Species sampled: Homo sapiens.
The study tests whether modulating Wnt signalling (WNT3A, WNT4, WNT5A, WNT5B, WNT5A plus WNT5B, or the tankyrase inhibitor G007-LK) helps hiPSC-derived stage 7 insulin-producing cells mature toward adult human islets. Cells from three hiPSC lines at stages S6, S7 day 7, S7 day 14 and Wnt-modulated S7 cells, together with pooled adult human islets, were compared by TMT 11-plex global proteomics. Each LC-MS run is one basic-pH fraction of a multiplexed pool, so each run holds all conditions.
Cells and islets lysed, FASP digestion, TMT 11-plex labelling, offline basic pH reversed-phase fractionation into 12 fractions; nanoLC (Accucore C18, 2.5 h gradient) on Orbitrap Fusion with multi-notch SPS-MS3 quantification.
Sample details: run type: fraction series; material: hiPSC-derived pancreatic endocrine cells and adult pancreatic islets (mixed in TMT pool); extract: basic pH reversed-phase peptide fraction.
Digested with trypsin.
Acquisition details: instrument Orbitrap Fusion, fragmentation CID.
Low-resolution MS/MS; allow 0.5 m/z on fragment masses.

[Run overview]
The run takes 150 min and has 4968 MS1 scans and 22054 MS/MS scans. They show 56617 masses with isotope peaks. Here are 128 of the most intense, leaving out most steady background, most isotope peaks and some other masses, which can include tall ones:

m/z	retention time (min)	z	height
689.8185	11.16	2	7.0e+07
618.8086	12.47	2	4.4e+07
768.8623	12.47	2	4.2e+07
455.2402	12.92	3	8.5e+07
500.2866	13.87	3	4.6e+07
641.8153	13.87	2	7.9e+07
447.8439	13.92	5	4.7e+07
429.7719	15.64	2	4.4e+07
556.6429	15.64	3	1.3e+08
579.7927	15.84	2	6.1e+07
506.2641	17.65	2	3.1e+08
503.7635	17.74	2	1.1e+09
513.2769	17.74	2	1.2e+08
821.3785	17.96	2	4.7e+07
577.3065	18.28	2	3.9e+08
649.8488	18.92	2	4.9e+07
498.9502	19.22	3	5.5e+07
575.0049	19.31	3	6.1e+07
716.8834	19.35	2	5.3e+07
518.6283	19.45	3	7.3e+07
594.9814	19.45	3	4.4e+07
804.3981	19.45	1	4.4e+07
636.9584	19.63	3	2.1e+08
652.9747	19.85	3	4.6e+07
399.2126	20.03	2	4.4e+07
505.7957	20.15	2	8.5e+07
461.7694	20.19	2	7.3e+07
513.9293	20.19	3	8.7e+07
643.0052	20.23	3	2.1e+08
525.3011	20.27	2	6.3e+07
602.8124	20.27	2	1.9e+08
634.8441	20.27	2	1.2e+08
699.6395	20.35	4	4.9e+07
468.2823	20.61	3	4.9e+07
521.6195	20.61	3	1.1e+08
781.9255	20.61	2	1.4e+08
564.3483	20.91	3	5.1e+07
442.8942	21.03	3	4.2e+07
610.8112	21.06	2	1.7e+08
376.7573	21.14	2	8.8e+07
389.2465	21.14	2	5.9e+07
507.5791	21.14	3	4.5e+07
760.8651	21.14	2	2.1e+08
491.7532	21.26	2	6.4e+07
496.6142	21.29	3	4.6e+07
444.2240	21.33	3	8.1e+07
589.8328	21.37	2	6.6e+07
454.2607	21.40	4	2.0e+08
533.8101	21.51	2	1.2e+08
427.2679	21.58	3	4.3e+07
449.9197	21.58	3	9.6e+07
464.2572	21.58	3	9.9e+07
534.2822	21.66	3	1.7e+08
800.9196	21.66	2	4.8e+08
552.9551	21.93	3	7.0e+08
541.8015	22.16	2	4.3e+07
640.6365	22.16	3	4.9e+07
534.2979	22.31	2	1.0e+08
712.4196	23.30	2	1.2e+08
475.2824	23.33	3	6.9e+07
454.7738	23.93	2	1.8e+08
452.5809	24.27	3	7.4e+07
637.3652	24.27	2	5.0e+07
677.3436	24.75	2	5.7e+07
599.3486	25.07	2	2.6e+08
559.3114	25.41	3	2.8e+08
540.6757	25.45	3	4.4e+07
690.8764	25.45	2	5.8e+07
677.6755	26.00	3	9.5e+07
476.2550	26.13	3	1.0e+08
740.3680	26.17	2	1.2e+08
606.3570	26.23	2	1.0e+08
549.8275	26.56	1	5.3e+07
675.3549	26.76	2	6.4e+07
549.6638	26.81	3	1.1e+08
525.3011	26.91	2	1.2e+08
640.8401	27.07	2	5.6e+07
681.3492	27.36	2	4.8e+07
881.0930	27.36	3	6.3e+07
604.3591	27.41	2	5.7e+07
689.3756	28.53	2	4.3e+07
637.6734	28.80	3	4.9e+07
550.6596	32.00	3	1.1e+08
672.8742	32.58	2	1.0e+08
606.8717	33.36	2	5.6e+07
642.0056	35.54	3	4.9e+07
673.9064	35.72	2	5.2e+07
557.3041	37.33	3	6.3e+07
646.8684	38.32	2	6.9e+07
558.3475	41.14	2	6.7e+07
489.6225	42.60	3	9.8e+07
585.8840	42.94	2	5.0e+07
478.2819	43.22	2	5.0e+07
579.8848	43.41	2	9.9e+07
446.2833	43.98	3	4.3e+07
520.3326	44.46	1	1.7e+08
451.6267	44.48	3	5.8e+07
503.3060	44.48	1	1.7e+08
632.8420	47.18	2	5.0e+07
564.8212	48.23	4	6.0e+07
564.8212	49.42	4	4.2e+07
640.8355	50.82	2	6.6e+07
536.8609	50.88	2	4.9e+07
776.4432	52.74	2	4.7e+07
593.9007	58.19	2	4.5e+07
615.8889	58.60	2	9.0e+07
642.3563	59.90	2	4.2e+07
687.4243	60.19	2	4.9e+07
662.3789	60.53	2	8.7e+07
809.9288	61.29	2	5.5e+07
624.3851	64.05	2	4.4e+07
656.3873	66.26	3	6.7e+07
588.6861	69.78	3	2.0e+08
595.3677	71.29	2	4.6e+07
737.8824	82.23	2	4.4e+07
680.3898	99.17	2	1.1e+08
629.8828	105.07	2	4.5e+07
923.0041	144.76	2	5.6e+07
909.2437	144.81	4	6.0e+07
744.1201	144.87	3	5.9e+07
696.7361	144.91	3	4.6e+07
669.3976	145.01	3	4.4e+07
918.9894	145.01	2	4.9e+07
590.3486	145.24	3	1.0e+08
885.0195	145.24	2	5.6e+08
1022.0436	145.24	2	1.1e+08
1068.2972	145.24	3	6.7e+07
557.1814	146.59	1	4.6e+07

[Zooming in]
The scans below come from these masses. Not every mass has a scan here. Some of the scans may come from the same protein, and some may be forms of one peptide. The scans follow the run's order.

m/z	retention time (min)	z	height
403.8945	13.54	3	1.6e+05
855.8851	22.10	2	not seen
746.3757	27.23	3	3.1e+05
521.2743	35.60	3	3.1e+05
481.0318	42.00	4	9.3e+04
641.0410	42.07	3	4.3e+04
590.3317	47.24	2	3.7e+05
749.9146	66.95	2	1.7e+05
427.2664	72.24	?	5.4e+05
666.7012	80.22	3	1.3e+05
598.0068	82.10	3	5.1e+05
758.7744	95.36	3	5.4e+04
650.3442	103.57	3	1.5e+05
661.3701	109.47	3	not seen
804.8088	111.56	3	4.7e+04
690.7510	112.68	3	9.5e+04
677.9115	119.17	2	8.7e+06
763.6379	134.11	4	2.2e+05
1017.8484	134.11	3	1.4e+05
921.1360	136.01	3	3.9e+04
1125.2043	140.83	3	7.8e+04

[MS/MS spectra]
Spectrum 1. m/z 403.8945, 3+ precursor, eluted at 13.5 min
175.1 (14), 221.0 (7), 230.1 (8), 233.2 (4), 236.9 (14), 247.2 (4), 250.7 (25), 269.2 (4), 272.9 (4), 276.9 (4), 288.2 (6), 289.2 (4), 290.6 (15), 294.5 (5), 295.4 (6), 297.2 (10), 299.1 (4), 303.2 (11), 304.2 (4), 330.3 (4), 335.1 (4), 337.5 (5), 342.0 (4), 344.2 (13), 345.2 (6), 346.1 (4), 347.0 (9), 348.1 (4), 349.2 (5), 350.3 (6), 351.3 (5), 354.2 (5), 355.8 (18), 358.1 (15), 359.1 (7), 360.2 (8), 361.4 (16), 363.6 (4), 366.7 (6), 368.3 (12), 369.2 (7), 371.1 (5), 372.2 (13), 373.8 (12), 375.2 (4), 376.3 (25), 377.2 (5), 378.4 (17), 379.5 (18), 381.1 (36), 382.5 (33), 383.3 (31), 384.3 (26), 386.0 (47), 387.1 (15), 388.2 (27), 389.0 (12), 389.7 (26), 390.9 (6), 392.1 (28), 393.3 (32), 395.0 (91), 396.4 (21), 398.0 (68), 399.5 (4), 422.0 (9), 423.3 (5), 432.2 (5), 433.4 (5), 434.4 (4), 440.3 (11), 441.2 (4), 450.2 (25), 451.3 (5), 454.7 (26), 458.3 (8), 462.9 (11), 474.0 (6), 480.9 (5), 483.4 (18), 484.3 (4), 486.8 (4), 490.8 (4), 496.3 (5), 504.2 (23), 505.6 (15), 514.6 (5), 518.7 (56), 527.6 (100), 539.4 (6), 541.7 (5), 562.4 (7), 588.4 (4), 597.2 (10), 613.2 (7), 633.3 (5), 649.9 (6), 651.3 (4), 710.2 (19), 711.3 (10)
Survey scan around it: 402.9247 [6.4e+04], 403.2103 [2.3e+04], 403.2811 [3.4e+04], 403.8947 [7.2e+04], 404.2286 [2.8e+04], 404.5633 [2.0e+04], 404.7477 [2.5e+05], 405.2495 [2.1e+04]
Annotated peaks: 175.1 [y1], 250.7 [b2++], 303.2 [y2], 344.2 [b1], 355.8 [y5++], 381.1 [b4++], 398.0 [precursor-H2O+++], 450.2 [y3], 451.3 [y3 iso1], 518.7 [b6++], 710.2 [y5], 711.3 [y5 iso1]
First choice: (+229.16)-NRPYFQR [95%]
Source protein: Y-box-binding protein 2 (YBX2, Q9Y2T7)

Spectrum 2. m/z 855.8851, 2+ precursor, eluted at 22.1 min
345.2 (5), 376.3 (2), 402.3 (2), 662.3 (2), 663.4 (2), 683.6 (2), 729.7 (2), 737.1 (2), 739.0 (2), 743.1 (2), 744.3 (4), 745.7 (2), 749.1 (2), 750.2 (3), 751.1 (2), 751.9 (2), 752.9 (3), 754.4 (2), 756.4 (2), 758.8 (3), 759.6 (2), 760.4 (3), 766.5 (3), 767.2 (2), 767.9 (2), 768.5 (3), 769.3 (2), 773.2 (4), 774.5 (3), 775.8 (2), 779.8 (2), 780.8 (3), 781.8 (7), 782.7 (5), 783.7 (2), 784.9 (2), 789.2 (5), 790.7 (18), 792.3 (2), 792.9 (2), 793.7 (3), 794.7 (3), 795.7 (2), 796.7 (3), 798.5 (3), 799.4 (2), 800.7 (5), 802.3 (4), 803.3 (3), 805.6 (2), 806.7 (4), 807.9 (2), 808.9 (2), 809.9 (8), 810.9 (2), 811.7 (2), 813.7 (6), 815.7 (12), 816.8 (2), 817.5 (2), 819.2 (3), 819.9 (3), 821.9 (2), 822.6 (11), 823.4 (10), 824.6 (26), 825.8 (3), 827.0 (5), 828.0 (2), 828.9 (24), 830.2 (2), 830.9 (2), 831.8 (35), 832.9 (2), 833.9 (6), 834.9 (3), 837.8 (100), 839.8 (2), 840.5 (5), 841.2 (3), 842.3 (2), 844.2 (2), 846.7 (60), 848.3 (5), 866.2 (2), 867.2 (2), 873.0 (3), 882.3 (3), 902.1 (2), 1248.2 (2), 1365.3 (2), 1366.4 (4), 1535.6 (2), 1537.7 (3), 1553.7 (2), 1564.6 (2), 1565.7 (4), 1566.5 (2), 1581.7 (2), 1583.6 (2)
Annotated peaks: none
First choice: no peptide assigned

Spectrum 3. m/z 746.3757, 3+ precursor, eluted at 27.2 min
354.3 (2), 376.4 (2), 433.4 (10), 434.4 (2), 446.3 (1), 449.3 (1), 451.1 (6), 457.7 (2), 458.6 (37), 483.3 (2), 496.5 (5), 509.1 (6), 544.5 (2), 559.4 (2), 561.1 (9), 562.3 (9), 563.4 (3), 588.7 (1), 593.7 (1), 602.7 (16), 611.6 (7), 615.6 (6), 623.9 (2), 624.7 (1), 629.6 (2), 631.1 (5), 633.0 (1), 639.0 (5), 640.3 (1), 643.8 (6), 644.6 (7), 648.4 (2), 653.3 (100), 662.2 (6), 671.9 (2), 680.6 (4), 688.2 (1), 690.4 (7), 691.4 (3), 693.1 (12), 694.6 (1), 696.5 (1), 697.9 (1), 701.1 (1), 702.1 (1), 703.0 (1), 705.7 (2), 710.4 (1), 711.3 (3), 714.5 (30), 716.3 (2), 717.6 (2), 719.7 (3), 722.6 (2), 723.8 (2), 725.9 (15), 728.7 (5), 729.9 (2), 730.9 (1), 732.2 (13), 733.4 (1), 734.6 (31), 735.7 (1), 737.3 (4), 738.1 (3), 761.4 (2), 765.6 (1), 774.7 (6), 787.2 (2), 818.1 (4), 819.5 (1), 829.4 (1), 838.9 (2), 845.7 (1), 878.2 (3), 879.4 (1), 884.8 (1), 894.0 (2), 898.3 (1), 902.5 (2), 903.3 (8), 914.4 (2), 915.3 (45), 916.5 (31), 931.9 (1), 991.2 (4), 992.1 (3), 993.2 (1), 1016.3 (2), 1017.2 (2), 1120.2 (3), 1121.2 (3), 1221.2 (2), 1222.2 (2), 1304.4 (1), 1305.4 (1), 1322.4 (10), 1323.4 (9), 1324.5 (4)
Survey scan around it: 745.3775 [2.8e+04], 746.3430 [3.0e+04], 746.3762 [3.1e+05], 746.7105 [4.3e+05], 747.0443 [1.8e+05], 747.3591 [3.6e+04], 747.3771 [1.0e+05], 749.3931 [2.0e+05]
Annotated peaks: 376.4 [y1], 433.4 [y2], 434.4 [y2 iso1], 458.6 [y7++], 559.4 [y9++], 561.1 [b8++], 562.3 [y3], 563.4 [y3 iso1], 602.7 [b9-H2O++ or b9-NH3++], 680.6 [y11++], 690.4 [y4], 691.4 [y4 iso1], 761.4 [y5], 818.1 [y13++], 878.2 [b6], 879.4 [b6 iso1], 915.3 [y7], 1322.4 [b10], 1323.4 [b10 iso1]
First choice: (+229.16)-SASQDC(+57.02)IETTPGAQEGK(+229.16) [99%]
Source protein: Amyloid-beta A4 precursor protein-binding family A member 2 (APBA2, Q99767)

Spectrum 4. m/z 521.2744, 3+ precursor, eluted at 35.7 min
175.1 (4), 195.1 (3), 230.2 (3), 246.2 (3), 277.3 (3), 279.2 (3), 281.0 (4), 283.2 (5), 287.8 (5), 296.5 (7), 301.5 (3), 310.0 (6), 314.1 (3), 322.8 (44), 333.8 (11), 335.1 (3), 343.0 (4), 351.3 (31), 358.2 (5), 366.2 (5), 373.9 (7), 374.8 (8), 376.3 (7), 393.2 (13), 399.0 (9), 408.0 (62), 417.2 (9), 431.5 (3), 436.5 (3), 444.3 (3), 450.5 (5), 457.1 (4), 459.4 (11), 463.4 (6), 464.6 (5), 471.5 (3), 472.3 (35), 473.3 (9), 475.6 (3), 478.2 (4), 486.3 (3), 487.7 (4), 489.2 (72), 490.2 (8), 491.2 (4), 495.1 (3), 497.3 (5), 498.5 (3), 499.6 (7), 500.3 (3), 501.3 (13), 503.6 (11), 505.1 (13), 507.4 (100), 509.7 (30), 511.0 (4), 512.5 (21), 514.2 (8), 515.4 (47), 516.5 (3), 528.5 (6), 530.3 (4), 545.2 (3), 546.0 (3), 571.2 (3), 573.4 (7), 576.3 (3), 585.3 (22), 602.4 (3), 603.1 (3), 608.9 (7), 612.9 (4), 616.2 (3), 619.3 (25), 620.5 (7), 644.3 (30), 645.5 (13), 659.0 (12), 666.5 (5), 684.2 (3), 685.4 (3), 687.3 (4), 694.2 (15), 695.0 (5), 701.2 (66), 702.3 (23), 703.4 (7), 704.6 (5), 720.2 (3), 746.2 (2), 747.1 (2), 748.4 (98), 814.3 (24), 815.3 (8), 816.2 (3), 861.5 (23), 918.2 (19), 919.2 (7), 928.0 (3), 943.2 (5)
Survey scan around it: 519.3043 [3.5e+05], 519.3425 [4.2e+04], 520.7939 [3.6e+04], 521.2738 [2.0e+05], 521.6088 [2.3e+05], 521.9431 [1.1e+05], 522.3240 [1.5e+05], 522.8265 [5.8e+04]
Annotated peaks: 175.1 [y1], 246.2 [y2], 322.8 [y5++], 351.3 [y6++], 358.2 [b1], 374.8 [b4++], 393.2 [y3], 408.0 [y7++], 444.3 [a2], 472.3 [b2 or y8++], 489.2 [y4-H2O], 507.4 [y4], 515.4 [precursor-H2O+++], 585.3 [b8++], 619.3 [b3], 644.3 [y5], 645.5 [y5 iso1], 659.0 [b9++], 694.2 [b10++], 701.2 [y6], 702.3 [y6 iso1], 748.4 [b4], 814.3 [y7], 815.3 [y7 iso1], 861.5 [b5]
First choice: (+229.16)-QNFEIGHNFAR [99%]
Source protein: Dedicator of cytokinesis protein 6 (DOCK6, Q96HP0)

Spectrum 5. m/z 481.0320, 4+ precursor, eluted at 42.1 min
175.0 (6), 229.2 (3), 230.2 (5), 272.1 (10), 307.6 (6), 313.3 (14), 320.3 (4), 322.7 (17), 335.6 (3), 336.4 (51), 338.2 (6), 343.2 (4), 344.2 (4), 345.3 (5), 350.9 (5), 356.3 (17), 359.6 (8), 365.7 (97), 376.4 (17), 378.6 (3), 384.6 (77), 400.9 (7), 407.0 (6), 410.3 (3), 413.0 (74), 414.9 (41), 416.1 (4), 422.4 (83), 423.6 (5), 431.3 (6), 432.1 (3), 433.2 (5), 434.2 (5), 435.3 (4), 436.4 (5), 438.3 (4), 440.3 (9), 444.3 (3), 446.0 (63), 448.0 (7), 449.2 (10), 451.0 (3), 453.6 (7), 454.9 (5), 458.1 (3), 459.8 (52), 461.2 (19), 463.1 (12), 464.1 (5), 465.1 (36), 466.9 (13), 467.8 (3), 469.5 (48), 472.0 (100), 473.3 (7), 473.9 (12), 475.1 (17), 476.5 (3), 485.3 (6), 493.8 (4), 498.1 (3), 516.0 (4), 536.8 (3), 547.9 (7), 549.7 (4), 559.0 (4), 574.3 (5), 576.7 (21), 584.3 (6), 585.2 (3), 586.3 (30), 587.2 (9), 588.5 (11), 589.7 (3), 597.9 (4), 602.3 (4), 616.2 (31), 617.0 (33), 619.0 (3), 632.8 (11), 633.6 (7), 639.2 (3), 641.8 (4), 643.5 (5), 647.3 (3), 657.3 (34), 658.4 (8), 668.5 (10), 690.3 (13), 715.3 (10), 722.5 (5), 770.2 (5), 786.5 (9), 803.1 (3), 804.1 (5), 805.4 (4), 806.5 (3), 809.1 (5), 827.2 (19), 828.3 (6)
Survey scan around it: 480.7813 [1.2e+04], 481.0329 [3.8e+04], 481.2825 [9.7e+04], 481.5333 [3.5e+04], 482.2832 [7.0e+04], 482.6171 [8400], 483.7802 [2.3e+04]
Annotated peaks: 175.0 [y1], 338.2 [y2], 343.2 [b1], 384.6 [b6+++], 422.4 [b7+++], 446.0 [b8+++], 485.3 [y3], 576.7 [b6++], 586.3 [y4], 587.2 [y4 iso1], 632.8 [b7++], 657.3 [y5], 658.4 [y5 iso1], 668.5 [b8++], 827.2 [y7], 828.3 [y7 iso1]
First choice: (+229.16)-IK(+229.16)QHEGLATFYR [99%]
Source protein: 2',5'-phosphodiesterase 12 (PDE12, Q6L8Q7)

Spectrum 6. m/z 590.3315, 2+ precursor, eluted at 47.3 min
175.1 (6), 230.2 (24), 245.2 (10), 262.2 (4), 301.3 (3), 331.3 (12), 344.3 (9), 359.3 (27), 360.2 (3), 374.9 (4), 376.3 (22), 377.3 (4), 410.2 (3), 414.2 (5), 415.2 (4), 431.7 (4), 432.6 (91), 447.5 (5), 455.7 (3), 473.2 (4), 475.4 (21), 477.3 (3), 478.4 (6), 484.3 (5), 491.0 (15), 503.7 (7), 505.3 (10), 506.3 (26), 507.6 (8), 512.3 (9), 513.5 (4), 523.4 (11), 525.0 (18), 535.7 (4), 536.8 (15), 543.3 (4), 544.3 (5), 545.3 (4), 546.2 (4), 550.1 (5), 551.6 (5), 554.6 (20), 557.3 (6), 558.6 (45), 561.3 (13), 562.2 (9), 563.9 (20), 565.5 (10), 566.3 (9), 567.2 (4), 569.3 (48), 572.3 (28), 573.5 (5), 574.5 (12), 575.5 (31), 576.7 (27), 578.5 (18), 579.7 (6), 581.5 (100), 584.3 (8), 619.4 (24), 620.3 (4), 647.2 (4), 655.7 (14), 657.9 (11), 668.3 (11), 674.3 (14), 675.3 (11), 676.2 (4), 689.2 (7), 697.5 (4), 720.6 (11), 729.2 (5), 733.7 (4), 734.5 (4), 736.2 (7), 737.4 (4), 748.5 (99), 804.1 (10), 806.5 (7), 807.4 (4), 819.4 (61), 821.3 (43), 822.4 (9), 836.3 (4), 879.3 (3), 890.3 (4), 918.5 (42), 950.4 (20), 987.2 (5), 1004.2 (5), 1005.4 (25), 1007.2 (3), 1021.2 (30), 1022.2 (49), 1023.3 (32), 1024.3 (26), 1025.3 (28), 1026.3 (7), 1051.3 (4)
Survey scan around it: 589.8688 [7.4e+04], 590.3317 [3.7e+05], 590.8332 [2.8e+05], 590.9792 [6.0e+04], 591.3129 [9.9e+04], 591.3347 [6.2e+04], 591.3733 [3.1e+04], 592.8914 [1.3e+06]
Annotated peaks: 175.1 [y1], 245.2 [y2-NH3], 262.2 [y2], 331.3 [a1], 344.3 [y3-NH3], 359.3 [b1], 360.2 [b1 iso1], 414.2 [y4-H2O], 432.6 [y4], 478.4 [a2], 506.3 [b2], 543.3 [y5-H2O], 544.3 [y5-NH3], 561.3 [y5], 581.5 [precursor-H2O++], 619.4 [b3], 620.3 [b3 iso1], 674.3 [y6], 748.5 [b4], 819.4 [b5], 821.3 [y7], 822.4 [y7 iso1], 918.5 [b6], 1005.4 [b7]
First choice: (+229.16)-EFIEAVSR [99%]
Source protein: Protein DOP1B (DOP1B, Q9Y3R5)

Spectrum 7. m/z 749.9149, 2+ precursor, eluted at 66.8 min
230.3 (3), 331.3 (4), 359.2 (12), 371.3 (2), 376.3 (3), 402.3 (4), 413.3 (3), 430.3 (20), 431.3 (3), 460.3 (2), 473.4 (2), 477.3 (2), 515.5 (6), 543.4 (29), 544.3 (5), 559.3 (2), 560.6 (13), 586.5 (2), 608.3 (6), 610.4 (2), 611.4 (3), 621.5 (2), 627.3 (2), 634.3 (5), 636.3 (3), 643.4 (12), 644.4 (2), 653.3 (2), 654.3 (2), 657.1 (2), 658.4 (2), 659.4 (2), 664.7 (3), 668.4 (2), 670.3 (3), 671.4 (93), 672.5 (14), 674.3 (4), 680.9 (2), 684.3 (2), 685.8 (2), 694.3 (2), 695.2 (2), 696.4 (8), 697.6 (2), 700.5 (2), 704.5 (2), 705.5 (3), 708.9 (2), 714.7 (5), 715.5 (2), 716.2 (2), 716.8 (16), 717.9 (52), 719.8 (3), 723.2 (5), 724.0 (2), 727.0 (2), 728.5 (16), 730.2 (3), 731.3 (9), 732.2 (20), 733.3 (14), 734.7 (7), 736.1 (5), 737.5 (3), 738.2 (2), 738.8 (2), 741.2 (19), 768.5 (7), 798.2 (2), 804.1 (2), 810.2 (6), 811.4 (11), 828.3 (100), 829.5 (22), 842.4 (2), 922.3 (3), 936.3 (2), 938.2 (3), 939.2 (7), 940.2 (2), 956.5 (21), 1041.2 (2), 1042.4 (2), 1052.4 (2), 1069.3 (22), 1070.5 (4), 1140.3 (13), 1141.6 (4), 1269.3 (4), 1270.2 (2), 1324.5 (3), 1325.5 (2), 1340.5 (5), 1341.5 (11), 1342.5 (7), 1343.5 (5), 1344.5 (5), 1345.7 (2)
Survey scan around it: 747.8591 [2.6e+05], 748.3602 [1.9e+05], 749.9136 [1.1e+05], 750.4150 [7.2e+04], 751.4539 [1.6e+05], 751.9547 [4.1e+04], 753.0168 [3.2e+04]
Annotated peaks: 331.3 [a1], 359.2 [b1], 402.3 [a2], 430.3 [y4 or b2], 543.4 [b3], 544.3 [b3 iso1], 634.3 [y6], 643.4 [a4], 654.3 [b4-NH3], 671.4 [b4], 672.5 [b4 iso1], 731.3 [y7], 741.2 [precursor-H2O++], 768.5 [b5], 811.4 [y8-NH3], 828.3 [y8], 956.5 [y9], 1069.3 [y10 or b8], 1140.3 [y11]
First choice: (+229.16)-EALQPPGFPSAR [99%]
Source protein: Importin-13 (IPO13, O94829)

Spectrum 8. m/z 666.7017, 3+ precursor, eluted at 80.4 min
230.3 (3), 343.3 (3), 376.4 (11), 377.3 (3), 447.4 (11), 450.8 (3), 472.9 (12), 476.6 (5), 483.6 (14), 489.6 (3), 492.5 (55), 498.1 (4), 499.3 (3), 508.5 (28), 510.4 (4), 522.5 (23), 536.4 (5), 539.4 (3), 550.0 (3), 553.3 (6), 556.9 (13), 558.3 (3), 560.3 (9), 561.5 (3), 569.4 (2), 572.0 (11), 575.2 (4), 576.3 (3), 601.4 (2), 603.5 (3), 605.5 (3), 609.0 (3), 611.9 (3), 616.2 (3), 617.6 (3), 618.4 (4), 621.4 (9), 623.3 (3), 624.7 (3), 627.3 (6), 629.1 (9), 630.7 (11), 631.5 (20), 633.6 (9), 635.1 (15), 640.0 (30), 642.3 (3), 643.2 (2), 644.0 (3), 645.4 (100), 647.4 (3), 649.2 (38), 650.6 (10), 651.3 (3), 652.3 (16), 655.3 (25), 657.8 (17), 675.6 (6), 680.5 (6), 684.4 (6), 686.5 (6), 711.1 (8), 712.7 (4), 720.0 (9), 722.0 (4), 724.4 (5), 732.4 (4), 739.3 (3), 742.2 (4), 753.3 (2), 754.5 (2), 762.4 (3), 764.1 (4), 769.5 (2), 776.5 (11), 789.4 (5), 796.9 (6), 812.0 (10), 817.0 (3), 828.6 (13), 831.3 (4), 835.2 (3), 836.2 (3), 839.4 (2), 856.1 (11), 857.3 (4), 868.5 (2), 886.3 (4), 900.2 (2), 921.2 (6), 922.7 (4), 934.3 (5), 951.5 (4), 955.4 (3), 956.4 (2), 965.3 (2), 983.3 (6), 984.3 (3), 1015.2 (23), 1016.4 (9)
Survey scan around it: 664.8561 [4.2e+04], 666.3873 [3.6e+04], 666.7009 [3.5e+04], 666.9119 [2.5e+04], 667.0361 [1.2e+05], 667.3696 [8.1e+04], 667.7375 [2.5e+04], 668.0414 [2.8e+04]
Annotated peaks: 376.4 [y1], 447.4 [y2], 483.6 [y8-H2O++], 492.5 [y8++], 508.5 [b6++], 553.3 [b2], 556.9 [b7++], 631.5 [y4], 684.4 [b10++], 711.1 [b11-H2O++], 720.0 [b11++], 776.5 [b12++], 812.0 [b13++]
First choice: (+229.16)-WHSLM(+15.99)DPPGTALAK(+229.16) [99%]
Source protein: Mediator of RNA polymerase II transcription subunit 24 (MED24, O75448)

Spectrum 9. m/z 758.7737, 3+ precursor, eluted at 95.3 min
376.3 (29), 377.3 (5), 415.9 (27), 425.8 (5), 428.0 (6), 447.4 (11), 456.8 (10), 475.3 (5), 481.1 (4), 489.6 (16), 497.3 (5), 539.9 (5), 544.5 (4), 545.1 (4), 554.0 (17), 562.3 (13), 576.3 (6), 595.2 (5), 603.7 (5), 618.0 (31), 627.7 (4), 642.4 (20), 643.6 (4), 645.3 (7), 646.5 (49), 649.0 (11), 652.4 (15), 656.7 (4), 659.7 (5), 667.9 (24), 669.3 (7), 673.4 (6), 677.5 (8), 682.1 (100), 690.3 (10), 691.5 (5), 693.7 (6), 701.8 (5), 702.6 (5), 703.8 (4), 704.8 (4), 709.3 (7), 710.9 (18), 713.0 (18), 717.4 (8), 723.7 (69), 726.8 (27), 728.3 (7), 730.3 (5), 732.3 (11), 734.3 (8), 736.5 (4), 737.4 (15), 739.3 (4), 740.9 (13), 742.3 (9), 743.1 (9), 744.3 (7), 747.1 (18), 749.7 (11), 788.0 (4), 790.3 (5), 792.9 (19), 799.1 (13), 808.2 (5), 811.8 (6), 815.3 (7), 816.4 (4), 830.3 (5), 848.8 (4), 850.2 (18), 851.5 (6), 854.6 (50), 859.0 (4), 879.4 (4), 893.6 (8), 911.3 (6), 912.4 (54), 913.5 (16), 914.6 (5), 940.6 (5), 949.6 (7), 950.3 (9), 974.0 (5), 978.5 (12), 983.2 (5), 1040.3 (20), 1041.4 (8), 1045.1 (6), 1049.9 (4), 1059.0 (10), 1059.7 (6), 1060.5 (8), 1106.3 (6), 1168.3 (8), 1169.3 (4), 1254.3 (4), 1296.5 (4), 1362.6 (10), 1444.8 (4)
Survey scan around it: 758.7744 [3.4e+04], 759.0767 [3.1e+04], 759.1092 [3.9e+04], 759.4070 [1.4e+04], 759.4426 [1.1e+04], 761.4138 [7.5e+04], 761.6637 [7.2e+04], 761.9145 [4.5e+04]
Annotated peaks: 376.3 [y1], 377.3 [y1 iso1], 415.9 [b3++], 456.8 [y5++], 554.0 [b5++], 618.0 [b6++], 646.5 [b7++], 652.4 [y3], 682.1 [b8++], 893.6 [b11++], 912.4 [y5], 913.5 [y5 iso1], 950.3 [b12++], 1362.6 [b8], 1444.8 [y10]
First choice: (+229.16)-K(+229.16)QDYLQGAPYYLK(+229.16) [99%]
Source protein: Ubiquitin carboxyl-terminal hydrolase 40 (USP40, Q9NVE5)

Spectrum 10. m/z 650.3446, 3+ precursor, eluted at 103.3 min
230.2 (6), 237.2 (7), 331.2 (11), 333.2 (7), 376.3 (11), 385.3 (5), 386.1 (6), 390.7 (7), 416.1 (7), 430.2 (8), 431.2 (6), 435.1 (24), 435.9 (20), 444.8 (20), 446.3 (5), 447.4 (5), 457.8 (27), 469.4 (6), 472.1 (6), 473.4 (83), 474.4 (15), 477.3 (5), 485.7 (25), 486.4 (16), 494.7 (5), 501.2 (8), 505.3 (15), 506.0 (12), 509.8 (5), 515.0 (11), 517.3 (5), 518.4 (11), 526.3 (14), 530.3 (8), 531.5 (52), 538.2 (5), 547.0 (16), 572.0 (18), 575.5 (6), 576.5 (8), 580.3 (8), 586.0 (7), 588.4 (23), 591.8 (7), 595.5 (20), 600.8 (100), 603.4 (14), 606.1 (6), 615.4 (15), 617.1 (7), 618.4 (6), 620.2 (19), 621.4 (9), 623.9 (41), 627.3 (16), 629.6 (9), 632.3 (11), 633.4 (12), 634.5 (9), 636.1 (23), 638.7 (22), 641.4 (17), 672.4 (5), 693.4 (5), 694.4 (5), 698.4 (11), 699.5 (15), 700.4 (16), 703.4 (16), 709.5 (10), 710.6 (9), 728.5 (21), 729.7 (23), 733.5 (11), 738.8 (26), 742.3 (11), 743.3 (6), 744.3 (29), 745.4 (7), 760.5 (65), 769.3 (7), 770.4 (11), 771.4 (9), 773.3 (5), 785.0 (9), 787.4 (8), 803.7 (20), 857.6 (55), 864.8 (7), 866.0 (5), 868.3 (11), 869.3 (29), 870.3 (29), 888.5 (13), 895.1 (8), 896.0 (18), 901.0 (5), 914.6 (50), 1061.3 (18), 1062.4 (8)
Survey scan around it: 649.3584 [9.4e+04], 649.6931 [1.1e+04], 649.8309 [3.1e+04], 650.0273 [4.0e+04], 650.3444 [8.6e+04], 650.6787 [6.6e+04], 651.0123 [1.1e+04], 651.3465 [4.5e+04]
Annotated peaks: 237.2 [y2++], 376.3 [y1], 444.8 [y6++], 457.8 [b6++], 473.4 [y2], 474.4 [y2 iso1], 518.4 [y7++], 531.5 [b7++], 547.0 [y8++], 588.4 [y3], 595.5 [b8++], 603.4 [y9++], 615.4 [b3], 623.9 [b9++], 672.4 [b10-H2O++], 703.4 [y4], 738.8 [b11++], 760.5 [y5], 857.6 [b5], 888.5 [y6], 914.6 [b6]
First choice: (+229.16)-QWAEIGFQGDDPK(+229.16) [99%]
Source protein: ELMO domain-containing protein 2 (ELMOD2, Q8IZ81)

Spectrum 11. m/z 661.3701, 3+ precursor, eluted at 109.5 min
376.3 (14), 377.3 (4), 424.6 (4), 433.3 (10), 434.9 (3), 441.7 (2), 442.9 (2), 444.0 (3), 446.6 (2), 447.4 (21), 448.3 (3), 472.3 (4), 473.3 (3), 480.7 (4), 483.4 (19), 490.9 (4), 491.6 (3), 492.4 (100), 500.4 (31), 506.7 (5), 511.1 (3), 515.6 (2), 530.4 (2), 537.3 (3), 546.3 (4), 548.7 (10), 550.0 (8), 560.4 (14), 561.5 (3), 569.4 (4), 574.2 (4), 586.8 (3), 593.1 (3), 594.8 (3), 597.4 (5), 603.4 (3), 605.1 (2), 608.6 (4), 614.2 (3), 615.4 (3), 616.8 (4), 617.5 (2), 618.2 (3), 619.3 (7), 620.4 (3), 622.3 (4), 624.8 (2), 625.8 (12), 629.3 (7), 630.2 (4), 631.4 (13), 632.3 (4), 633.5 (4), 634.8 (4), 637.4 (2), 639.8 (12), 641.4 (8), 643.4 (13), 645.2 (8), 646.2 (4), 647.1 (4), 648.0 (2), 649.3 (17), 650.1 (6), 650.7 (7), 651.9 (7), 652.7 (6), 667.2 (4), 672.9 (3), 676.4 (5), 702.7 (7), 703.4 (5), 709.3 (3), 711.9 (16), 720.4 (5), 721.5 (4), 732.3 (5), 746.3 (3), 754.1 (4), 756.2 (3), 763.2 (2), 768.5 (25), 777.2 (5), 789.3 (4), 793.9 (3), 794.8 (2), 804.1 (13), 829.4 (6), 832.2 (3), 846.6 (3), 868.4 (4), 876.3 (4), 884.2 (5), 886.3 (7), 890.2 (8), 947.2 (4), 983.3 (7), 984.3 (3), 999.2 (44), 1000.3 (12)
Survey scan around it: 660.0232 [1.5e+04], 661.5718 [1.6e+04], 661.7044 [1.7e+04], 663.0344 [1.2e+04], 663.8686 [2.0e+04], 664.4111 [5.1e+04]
Against scan 8, the neutral mass is about 15.99 Da lighter. Recurring here: that scan's y1, y2, y4 and y8++. Shifted by that mass, divided by the ion's charge: scan 8's b6++ to 500.4, b7++ to 548.7, b11++ to 711.9, b12++ to 768.5, b13++ to 804.1.
Annotated peaks: 376.3 [y1], 377.3 [y1 iso1], 447.4 [y2], 448.3 [y2 iso1], 483.4 [y8-H2O++], 492.4 [y8++], 500.4 [b6++], 548.7 [b7++], 560.4 [y3], 561.5 [y3 iso1], 625.8 [b9++], 631.4 [y4], 632.3 [y4 iso1], 711.9 [b11++], 768.5 [b12++], 804.1 [b13++], 999.2 [b6], 1000.3 [b6 iso1]
First choice: (+229.16)-WHSLMDPPGTALAK(+229.16) [99%]
Source protein: Mediator of RNA polymerase II transcription subunit 24 (MED24, O75448)

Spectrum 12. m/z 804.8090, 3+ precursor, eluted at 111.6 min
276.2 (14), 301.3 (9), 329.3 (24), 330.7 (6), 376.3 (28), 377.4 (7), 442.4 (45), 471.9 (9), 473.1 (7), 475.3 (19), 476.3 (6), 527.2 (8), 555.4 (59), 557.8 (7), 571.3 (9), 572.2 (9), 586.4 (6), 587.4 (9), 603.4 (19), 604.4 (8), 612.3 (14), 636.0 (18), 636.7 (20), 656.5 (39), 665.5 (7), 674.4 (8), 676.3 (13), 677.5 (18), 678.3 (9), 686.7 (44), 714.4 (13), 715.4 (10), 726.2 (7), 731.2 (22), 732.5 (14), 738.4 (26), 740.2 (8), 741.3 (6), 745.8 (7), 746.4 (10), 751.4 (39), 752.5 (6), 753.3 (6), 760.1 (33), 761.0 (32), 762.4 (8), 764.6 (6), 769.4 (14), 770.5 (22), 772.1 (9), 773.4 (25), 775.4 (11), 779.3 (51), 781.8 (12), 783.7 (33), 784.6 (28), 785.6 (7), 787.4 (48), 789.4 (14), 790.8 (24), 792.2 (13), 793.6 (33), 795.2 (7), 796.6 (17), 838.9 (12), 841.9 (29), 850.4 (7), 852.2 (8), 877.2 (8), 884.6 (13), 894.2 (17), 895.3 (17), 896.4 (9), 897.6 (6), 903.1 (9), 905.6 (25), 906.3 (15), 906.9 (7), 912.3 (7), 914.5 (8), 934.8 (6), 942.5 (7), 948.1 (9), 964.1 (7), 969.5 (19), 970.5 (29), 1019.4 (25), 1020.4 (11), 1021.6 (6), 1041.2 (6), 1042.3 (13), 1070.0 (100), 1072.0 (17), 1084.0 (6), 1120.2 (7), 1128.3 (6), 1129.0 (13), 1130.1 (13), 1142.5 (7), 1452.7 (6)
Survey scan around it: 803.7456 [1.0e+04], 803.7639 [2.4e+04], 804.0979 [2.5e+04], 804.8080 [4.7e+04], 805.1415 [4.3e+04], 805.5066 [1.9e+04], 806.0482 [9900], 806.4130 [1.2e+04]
Annotated peaks: 376.3 [y1], 377.4 [y1 iso1], 471.9 [b4++], 475.3 [y2], 476.3 [y2 iso1], 571.3 [b6++], 572.2 [y7++], 586.4 [y3-NH3], 587.4 [b1], 603.4 [y3], 604.4 [y3 iso1], 636.0 [b7++], 636.7 [y8++], 677.5 [b8-H2O++], 686.7 [b8++], 714.4 [y4-NH3], 760.1 [b9++], 796.6 [b3-NH3], 841.9 [b10++], 905.6 [b11++], 942.5 [b4], 969.5 [b12++], 1019.4 [b13++], 1142.5 [y7]
First choice: (+229.16)-K(+229.16)ILEAQETFYQQVK(+229.16) [99%]
Source protein: TERF1-interacting nuclear factor 2 (TINF2, Q9BSI4)

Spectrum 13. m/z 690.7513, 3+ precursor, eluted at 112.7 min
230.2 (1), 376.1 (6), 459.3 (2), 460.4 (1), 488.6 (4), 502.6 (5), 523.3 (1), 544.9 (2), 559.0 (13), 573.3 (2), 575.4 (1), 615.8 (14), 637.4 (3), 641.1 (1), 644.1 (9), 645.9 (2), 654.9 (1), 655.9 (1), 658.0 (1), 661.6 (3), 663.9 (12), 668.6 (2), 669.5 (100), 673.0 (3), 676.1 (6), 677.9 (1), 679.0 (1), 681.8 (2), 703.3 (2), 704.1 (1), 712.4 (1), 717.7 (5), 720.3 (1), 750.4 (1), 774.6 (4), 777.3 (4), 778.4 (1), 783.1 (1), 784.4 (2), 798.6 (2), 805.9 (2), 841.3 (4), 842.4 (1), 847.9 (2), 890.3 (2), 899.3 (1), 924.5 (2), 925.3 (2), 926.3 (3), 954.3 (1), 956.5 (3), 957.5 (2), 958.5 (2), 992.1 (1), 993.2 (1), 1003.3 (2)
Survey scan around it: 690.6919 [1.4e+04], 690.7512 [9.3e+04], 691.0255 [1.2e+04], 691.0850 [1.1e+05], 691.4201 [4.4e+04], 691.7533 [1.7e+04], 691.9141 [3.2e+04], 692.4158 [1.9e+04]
Annotated peaks: 559.0 [b6++], 615.8 [b7++], 637.4 [y3], 644.1 [b8++], 717.7 [b9++], 774.6 [b10++], 841.3 [y5], 842.4 [y5 iso1], 847.9 [b11++]
First choice: (+229.16)-YK(+229.16)PGVLLGFNM(+15.99)K(+229.16) [99%]
Source protein: Activity-dependent neuroprotector homeobox protein (ADNP, Q9H2P0)

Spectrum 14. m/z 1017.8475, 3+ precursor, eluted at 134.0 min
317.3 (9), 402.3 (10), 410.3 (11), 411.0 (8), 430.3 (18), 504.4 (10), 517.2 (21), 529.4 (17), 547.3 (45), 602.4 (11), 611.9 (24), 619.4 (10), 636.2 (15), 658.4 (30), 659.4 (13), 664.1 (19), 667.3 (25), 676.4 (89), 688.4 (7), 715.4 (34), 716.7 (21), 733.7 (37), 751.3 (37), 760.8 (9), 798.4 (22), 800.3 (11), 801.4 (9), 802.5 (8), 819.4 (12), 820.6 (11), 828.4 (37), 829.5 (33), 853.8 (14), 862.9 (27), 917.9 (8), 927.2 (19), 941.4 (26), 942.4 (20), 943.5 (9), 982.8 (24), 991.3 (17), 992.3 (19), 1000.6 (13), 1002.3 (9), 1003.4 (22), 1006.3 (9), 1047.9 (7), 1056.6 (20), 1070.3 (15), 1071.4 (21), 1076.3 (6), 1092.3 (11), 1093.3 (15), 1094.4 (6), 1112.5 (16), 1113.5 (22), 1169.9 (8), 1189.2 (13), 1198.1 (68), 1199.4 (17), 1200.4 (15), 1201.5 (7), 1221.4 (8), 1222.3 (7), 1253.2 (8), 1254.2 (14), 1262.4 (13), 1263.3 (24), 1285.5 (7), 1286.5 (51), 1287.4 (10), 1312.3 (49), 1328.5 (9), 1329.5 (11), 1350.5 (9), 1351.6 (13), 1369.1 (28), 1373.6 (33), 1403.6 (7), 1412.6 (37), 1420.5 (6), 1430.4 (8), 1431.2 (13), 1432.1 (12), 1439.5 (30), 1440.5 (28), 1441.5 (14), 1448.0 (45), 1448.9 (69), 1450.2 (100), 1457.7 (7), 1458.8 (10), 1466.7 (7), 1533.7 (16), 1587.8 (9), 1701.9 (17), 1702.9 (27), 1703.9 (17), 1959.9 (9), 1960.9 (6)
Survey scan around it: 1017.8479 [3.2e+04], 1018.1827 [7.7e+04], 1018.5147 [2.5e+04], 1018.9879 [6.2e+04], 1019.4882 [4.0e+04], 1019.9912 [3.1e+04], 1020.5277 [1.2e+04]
Annotated peaks: 317.3 [b1], 402.3 [a2], 410.3 [y5++], 430.3 [b2], 529.4 [b3], 547.3 [y8++], 619.4 [y3], 658.4 [b4], 659.4 [b4 iso1], 715.4 [b5], 733.7 [y11++], 798.4 [y12++], 819.4 [y5], 828.4 [b6], 862.9 [y13++], 917.9 [y14-H2O++], 927.2 [y14++], 941.4 [b7], 991.3 [y15++], 1112.5 [y17++], 1199.4 [b9], 1200.4 [b9 iso1], 1221.4 [y9], 1222.3 [y9 iso1], 1253.2 [y20-H2O++], 1262.4 [y20++], 1328.5 [b10], 1350.5 [y10], 1439.5 [b22++], 1457.7 [b11], 1701.9 [b13], 1959.9 [b15], 1960.9 [b15 iso1]
First choice: (+229.16)-SIVEGIIEEEEEDEEGSESISK(+229.16)R [99%]
Source protein: Protein phosphatase methylesterase 1 (PPME1, Q9Y570)

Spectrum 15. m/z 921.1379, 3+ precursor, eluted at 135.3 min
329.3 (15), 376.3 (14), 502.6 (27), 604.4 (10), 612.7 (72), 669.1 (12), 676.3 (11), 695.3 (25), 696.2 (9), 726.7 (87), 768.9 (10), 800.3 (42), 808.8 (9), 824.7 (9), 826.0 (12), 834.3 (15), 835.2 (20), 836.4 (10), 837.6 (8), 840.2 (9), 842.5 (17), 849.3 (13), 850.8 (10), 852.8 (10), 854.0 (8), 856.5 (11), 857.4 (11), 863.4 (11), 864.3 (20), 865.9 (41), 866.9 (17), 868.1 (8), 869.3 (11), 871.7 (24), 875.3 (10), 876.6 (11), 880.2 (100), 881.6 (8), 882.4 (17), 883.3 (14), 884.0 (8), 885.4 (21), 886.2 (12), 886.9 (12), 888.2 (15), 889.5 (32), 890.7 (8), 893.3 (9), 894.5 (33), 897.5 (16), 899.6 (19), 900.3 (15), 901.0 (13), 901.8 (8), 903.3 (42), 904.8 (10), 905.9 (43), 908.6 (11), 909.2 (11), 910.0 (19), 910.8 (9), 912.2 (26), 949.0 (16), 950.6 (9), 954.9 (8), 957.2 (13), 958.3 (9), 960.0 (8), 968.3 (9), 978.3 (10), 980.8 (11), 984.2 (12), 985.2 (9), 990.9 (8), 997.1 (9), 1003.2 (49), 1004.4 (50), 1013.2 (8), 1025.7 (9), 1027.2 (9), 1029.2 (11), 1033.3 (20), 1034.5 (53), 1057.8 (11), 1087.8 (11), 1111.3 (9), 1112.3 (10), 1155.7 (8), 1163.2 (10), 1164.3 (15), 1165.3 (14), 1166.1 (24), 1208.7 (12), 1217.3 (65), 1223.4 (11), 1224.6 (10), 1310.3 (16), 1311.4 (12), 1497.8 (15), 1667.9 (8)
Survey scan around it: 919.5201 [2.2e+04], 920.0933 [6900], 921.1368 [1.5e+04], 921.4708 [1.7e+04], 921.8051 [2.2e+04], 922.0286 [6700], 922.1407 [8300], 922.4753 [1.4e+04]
Annotated peaks: 329.3 [y3], 612.7 [b10++], 669.1 [b11++], 695.3 [y7], 696.2 [y7 iso1], 726.7 [b12++], 800.3 [b13++], 880.2 [b14++], 889.5 [y9-NH3], 1003.2 [y10], 1004.4 [y19++], 1034.5 [b17++], 1111.3 [b19++], 1217.3 [b21++]
First choice: (+229.16)-SRPALSPLGDIDFC(+57.02)PPNPGPDGPR [90%]
Source protein: Proline-rich protein 12 (PRR12, Q9ULL5)

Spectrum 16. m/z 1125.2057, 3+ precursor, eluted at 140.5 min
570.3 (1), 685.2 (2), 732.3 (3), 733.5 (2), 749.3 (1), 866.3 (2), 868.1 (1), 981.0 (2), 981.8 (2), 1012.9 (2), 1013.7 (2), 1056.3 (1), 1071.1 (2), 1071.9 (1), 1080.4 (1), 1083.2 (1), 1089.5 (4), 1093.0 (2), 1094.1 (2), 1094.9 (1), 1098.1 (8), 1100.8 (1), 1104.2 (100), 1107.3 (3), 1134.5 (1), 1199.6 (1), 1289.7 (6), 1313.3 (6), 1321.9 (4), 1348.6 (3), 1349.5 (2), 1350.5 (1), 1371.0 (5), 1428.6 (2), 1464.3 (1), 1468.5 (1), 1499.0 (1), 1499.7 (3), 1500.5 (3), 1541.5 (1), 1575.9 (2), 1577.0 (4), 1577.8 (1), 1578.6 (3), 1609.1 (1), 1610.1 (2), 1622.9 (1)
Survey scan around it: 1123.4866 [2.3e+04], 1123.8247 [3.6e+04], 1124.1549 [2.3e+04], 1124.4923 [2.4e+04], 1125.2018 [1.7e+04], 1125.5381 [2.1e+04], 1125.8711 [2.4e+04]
Annotated peaks: 1012.9 [b15++], 1313.3 [y19++], 1371.0 [y20++]
First choice: (+229.16)-M(+15.99)AADDVEEYMIERPEPEFQDLN(+0.98)EK(+229.16) [60%] / (+229.16)-M(+15.99)AADDVEEYMIERPEPEFQ(+0.98)DLNEK(+229.16) [15%]
The fragments leave the site open.
Source protein: Programmed cell death protein 10 (PDCD10, Q9BUL8), if the peptide is right

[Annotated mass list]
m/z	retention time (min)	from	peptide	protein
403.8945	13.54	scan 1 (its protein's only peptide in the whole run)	(+229.16)-NRPYFQR	YBX2 (rests on one peptide)
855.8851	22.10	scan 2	unknown	-
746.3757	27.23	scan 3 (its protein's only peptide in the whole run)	(+229.16)-SASQDC(+57.02)IETTPGAQEGK(+229.16)	APBA2 (rests on one peptide)
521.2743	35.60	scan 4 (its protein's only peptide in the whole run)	(+229.16)-QNFEIGHNFAR	DOCK6 (rests on one peptide)
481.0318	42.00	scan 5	(+229.16)-IK(+229.16)QHEGLATFYR	PDE12
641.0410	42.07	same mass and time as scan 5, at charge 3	(+229.16)-IK(+229.16)QHEGLATFYR	PDE12
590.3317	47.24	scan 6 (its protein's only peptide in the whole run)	(+229.16)-EFIEAVSR	DOP1B (rests on one peptide)
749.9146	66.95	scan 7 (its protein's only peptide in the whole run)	(+229.16)-EALQPPGFPSAR	IPO13 (rests on one peptide)
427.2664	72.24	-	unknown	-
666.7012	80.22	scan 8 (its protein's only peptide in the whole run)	(+229.16)-WHSLM(+15.99)DPPGTALAK(+229.16)	MED24 (rests on one peptide)
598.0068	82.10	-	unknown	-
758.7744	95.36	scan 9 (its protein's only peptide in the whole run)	(+229.16)-K(+229.16)QDYLQGAPYYLK(+229.16)	USP40 (rests on one peptide)
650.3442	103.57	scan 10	(+229.16)-QWAEIGFQGDDPK(+229.16)	ELMOD2
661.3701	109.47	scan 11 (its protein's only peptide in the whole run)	(+229.16)-WHSLMDPPGTALAK(+229.16)	MED24 (rests on one peptide)
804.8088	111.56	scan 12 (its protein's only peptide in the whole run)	(+229.16)-K(+229.16)ILEAQETFYQQVK(+229.16)	TINF2 (rests on one peptide)
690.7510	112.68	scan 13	(+229.16)-YK(+229.16)PGVLLGFNM(+15.99)K(+229.16)	ADNP
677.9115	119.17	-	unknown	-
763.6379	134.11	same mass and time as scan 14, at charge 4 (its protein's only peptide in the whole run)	(+229.16)-SIVEGIIEEEEEDEEGSESISK(+229.16)R	PPME1 (rests on one peptide)
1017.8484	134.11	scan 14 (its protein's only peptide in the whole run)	(+229.16)-SIVEGIIEEEEEDEEGSESISK(+229.16)R	PPME1 (rests on one peptide)
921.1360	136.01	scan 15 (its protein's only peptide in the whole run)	(+229.16)-SRPALSPLGDIDFC(+57.02)PPNPGPDGPR	PRR12 (rests on one peptide)
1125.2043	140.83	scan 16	(+229.16)-M(+15.99)AADDVEEYMIERPEPEFQDLN(+0.98)EK(+229.16) (uncertain)	PDCD10, if the peptide is right